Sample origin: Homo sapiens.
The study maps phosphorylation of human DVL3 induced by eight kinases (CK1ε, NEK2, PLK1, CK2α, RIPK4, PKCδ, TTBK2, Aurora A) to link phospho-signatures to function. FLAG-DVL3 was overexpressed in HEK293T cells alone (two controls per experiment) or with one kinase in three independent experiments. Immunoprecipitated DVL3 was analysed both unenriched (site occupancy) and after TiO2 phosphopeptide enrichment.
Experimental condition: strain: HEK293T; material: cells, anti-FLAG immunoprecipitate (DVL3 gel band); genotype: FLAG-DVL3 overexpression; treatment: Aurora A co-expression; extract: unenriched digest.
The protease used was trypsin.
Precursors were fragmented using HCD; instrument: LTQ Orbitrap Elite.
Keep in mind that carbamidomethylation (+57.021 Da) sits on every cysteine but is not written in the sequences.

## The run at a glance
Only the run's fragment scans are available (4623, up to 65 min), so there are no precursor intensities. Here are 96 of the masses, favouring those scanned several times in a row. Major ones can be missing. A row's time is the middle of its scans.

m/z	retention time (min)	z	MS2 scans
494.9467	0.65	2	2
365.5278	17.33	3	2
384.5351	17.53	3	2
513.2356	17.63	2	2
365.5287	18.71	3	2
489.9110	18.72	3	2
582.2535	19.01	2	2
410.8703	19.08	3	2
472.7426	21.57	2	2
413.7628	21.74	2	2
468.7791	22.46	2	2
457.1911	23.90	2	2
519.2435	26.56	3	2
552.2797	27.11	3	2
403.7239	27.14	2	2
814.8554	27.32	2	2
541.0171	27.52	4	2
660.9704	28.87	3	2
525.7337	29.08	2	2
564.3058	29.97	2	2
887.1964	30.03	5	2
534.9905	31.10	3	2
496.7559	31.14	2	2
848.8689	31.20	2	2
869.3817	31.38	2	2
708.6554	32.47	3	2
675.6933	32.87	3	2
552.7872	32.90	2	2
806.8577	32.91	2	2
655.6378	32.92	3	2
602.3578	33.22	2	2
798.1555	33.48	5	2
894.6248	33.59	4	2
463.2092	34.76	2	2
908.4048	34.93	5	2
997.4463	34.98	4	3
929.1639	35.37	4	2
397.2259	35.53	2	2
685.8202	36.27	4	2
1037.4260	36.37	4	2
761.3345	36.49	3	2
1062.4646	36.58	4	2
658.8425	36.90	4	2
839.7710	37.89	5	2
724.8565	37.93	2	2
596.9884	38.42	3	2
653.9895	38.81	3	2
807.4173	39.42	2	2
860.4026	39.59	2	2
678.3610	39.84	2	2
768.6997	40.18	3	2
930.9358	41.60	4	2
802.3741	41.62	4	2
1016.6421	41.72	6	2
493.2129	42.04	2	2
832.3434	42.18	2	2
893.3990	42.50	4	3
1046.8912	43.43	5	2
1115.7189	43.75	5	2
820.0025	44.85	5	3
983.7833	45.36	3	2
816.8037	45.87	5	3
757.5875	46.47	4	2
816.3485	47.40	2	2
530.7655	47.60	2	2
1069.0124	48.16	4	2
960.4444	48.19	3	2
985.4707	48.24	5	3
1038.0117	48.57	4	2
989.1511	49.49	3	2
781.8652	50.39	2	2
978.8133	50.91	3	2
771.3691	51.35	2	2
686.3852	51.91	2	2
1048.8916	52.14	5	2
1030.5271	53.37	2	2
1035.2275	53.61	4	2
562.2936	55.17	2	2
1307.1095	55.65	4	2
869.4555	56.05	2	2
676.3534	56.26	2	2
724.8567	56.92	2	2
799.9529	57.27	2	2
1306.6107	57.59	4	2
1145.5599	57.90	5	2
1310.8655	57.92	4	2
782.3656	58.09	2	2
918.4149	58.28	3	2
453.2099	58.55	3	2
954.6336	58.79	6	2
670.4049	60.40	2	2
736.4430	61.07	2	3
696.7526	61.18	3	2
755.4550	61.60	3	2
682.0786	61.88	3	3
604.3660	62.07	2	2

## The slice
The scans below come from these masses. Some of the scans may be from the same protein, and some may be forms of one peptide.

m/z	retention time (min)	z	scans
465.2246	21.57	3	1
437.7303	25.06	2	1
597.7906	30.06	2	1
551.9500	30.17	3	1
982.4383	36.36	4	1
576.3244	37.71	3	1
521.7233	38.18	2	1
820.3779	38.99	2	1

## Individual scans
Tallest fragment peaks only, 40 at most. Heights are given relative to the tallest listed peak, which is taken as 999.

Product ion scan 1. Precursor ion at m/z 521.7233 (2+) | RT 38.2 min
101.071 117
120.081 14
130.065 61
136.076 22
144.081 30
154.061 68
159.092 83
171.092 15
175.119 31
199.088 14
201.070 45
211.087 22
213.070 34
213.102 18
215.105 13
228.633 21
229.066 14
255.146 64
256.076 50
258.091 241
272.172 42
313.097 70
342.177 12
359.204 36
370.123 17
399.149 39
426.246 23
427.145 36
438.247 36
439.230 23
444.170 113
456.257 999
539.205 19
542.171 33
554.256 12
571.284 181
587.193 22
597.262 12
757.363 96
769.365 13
Peptide candidates:
- SSHCDPSPR - toss-up
- SSHCDSPPR - long shot
The peaks leave doubt about the order of one residue pair.
Annotation under the best match: 175.12: y1, 228.63: y4(2+), 255.15: y2-NH3, 272.17: y2, 342.18: y3-NH3, 359.20: y3, 438.25: y4-H2O, 439.23: y4-NH3, 456.26: y4, 554.26: y5-NH3, 571.28: y5, 587.19: b5

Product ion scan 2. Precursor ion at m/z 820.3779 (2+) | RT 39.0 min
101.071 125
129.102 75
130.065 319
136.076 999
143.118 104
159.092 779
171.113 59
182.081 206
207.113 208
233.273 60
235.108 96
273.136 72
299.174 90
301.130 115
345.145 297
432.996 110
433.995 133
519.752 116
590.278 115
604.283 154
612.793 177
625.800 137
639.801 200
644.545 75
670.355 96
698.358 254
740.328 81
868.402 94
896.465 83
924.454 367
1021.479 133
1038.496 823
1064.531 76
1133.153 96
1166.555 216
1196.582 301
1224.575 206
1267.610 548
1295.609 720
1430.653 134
Peptide candidates:
- GLQERNPENWAYY - near certain
Annotation: 101.07: imm. Q, 136.08: imm. Y, 143.12: a2, 159.09: imm. W, 171.11: b2, 182.08: y1, 207.11: AY-CO internal, 235.11: AY internal, 273.14: NW-CO internal, 299.17: b3, 301.13: NW internal, 345.15: y2, 519.75: b9(2+), 604.28: b10-NH3(2+), 612.79: b10(2+), 639.80: b11-NH3(2+), 698.36: b6, 896.47: a8, 924.45: b8, 1021.48: b9-NH3, 1038.50: b9, 1196.58: a10, 1224.58: b10, 1267.61: a11, 1295.61: b11

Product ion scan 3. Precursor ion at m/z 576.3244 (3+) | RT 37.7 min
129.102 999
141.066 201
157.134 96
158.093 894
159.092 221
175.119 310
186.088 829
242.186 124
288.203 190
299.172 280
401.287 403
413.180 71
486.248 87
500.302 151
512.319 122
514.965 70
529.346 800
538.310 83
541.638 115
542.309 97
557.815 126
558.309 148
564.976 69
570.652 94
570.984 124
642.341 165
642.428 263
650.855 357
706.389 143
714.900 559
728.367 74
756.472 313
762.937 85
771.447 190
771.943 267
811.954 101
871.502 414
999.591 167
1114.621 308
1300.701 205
Peptide candidates:
- NALKWDKDNLQILR - near certain
Annotation: 158.09: a2, 159.09: imm. W, 175.12: y1, 186.09: b2, 242.19: LK internal, 288.20: y2, 299.17: b3, 401.29: y3, 486.25: b8(2+), 500.30: y8(2+), 512.32: y4-NH3, 529.35: y4, 538.31: y13(3+), 557.82: y9(2+), 570.65: prec-NH3(3+), 570.98: prec-NH3(3+) isotope, 642.34: y10-NH3(2+), 642.43: y5, 650.86: y10(2+), 706.39: y11-NH3(2+), 714.90: y11(2+), 728.37: b6, 756.47: y6, 762.94: y12-NH3(2+), 771.45: y12(2+), 771.94: y12(2+) isotope, 871.50: y7, 999.59: y8, 1114.62: y9, 1300.70: y10

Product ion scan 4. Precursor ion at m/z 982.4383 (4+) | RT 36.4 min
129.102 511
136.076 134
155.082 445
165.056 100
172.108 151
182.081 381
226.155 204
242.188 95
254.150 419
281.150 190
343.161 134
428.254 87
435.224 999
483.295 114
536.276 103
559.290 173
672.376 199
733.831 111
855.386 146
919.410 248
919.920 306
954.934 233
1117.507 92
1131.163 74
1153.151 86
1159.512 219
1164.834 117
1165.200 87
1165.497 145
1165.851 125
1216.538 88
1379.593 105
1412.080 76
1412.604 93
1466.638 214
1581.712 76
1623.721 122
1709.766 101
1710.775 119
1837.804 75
Peptide candidates: no confident match

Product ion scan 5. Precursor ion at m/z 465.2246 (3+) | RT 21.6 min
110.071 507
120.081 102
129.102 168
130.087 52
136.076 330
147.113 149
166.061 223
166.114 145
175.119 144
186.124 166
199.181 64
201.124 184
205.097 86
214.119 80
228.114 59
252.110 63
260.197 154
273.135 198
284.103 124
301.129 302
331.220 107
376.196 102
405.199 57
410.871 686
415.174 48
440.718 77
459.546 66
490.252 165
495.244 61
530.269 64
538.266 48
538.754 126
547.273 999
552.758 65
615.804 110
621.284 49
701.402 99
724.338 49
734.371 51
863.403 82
Peptide candidates:
- YHNVEGFTDRR - near certain
Annotation: 110.07: imm. H, 120.08: imm. F, 136.08: imm. Y, 166.11: y2(2+), 175.12: y1, 186.12: NV-CO internal, 205.10: GF internal, 214.12: NV internal, 252.11: HN internal, 273.14: a2, 301.13: b2, 331.22: y2, 376.20: y6(2+), 410.87: y10(3+), 415.17: b3, 440.72: y7(2+), 459.55: prec-NH3(3+), 490.25: y8(2+), 530.27: y4-NH3, 538.27: y9-H2O(2+), 547.27: y9(2+), 615.80: y10(2+), 863.40: y7-NH3

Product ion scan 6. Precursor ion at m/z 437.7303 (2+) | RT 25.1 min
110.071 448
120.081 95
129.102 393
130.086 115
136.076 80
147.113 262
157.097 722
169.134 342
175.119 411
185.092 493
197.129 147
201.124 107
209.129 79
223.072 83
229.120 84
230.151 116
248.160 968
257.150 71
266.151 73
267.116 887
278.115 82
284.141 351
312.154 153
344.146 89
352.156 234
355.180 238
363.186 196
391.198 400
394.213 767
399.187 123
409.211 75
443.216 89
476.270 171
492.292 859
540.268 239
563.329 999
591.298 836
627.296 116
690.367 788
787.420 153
Peptide candidates:
- SPVDIDTK - near certain
Annotation: 129.10: y1-H2O, 130.09: y1-NH3, 147.11: y1, 157.10: a2, 169.13: PV-CO internal, 185.09: b2, 197.13: PV internal, 201.12: DI-CO internal, 229.12: DI internal, 230.15: y2-H2O, 248.16: y2, 266.15: b3-H2O, 312.15: PVD internal, 344.15: DID internal, 363.19: y3, 394.21: y7(2+), 399.19: b4, 443.22: VDID internal, 476.27: y4, 540.27: PVDID internal, 591.30: y5, 627.30: b6, 690.37: y6, 787.42: y7

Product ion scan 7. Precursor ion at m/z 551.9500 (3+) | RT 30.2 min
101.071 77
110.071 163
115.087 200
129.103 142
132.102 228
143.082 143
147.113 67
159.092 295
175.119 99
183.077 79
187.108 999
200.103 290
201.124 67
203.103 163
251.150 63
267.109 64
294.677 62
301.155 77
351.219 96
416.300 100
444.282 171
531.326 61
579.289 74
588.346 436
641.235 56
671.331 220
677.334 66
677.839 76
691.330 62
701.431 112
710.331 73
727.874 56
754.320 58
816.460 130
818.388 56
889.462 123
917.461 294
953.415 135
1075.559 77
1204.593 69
Peptide candidates:
- AQIHEMQDLGDKLR - near certain
Annotation: 101.07: imm. Q, 110.07: imm. H, 175.12: y1, 183.08: b2-NH3, 200.10: b2, 294.68: y5(2+), 351.22: y6(2+), 416.30: y3, 531.33: y4, 579.29: b5, 588.35: y5, 671.33: y11(2+), 701.43: y6, 710.33: b6, 727.87: y12(2+), 816.46: y7, 953.42: b8, 1075.56: y9, 1204.59: y10

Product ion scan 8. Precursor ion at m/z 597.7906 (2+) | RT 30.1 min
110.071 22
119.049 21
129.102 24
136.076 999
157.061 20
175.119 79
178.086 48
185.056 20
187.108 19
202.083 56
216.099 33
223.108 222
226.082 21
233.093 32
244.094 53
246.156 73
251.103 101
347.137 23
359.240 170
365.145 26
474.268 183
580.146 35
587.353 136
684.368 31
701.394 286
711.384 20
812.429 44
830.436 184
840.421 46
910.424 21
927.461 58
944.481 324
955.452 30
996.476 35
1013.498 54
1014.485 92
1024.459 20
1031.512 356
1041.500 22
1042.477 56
Peptide candidates:
- YSNENLDLAR - near certain
Annotation: 136.08: imm. Y, 175.12: y1, 202.08: SN internal, 216.10: NE-CO internal, 223.11: a2, 226.08: NE-H2O internal, 233.09: b2-H2O, 244.09: NE internal, 246.16: y2, 251.10: b2, 347.14: b3-H2O, 359.24: y3, 365.15: b3, 474.27: y4, 587.35: y5, 684.37: y6-NH3, 701.39: y6, 812.43: y7-H2O, 830.44: y7, 927.46: y8-NH3, 944.48: y8, 1013.50: y9-H2O, 1014.49: y9-NH3, 1031.51: y9

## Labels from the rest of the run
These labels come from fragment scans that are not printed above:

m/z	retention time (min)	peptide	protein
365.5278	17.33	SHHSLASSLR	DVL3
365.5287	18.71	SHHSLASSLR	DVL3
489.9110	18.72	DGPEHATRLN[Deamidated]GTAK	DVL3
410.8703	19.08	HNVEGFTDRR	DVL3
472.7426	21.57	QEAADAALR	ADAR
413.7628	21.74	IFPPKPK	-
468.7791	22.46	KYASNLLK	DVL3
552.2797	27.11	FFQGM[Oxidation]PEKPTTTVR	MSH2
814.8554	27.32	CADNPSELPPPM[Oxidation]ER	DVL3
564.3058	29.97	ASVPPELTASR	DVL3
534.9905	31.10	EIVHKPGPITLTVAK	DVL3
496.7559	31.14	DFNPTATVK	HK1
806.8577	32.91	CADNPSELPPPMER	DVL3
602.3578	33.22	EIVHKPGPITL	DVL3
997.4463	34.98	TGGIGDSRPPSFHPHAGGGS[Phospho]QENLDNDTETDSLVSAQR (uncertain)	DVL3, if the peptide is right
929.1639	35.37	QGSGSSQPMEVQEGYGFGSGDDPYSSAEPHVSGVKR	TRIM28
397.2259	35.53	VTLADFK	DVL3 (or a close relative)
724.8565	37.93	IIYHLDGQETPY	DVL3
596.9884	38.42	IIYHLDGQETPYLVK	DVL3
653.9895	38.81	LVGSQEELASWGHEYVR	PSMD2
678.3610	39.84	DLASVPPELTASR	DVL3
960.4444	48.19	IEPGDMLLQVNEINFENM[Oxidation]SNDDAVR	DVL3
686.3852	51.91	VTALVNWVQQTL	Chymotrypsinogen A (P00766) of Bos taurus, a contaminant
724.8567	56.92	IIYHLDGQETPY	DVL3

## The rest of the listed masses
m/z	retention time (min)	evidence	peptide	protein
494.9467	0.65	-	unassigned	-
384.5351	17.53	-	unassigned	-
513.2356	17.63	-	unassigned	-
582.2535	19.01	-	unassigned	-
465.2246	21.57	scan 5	YHNVEGFTDRR	DVL3
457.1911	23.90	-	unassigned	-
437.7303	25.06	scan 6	SPVDIDTK	CA2 of Bos taurus, a contaminant
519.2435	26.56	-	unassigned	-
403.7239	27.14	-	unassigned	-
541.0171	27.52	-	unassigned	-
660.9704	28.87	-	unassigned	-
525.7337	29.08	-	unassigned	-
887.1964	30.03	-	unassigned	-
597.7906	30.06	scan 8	YSNENLDLAR	LONP1
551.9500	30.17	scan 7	AQIHEMQDLGDKLR	LONP1
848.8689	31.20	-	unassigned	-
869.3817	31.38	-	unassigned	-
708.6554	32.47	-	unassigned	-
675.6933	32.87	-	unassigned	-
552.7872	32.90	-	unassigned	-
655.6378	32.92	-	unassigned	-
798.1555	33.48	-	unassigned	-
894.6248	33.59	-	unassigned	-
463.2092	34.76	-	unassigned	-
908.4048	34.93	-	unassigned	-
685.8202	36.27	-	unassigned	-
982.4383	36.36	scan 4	unassigned	-
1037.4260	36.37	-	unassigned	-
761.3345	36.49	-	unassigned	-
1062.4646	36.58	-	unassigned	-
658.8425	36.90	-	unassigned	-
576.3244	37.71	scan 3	NALKWDKDNLQILR	NAA15
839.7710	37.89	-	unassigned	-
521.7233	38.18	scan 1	SSHCDPSPR (uncertain)	-
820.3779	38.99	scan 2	GLQERNPENWAYY	NAA15
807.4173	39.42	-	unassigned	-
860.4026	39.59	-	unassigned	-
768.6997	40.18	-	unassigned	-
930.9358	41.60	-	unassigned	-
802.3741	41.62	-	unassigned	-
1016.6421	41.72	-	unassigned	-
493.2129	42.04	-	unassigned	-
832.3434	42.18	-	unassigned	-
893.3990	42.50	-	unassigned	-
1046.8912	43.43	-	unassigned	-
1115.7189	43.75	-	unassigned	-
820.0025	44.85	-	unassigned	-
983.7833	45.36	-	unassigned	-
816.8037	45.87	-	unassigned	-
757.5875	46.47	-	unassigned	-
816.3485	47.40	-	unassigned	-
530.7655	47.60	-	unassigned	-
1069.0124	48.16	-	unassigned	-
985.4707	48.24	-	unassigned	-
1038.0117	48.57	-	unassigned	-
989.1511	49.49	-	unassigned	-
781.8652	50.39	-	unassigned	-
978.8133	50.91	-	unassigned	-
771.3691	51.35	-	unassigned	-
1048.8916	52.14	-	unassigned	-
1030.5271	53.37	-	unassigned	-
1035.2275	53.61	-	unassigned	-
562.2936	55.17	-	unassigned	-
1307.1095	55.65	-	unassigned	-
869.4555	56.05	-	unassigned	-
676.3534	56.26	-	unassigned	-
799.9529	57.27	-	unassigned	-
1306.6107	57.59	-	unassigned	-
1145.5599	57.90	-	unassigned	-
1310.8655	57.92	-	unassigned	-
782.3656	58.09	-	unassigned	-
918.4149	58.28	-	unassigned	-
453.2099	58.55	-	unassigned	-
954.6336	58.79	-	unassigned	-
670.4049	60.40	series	likely a PEG-type polymer or detergent, one of a series 44.026 Da apart in neutral mass	-
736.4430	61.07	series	likely a PEG-type polymer or detergent, one of a series 44.026 Da apart in neutral mass	-
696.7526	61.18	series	likely a PEG-type polymer or detergent, one of a series 44.026 Da apart in neutral mass	-
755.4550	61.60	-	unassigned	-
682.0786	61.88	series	likely a PEG-type polymer or detergent, one of a series 44.026 Da apart in neutral mass	-
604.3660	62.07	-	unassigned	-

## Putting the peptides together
- Scans 2 and 3: 2 peptides of N-alpha-acetyltransferase 15, NatA auxiliary subunit (NAA15, Q9BXJ9). These scans cover residues 105-118 and 249-261 of its 866 residues.
- Scans 7 and 8: 2 peptides of Lon protease homolog, mitochondrial (LONP1, P36776). These scans cover residues 192-205 and 473-482 of its 959 residues.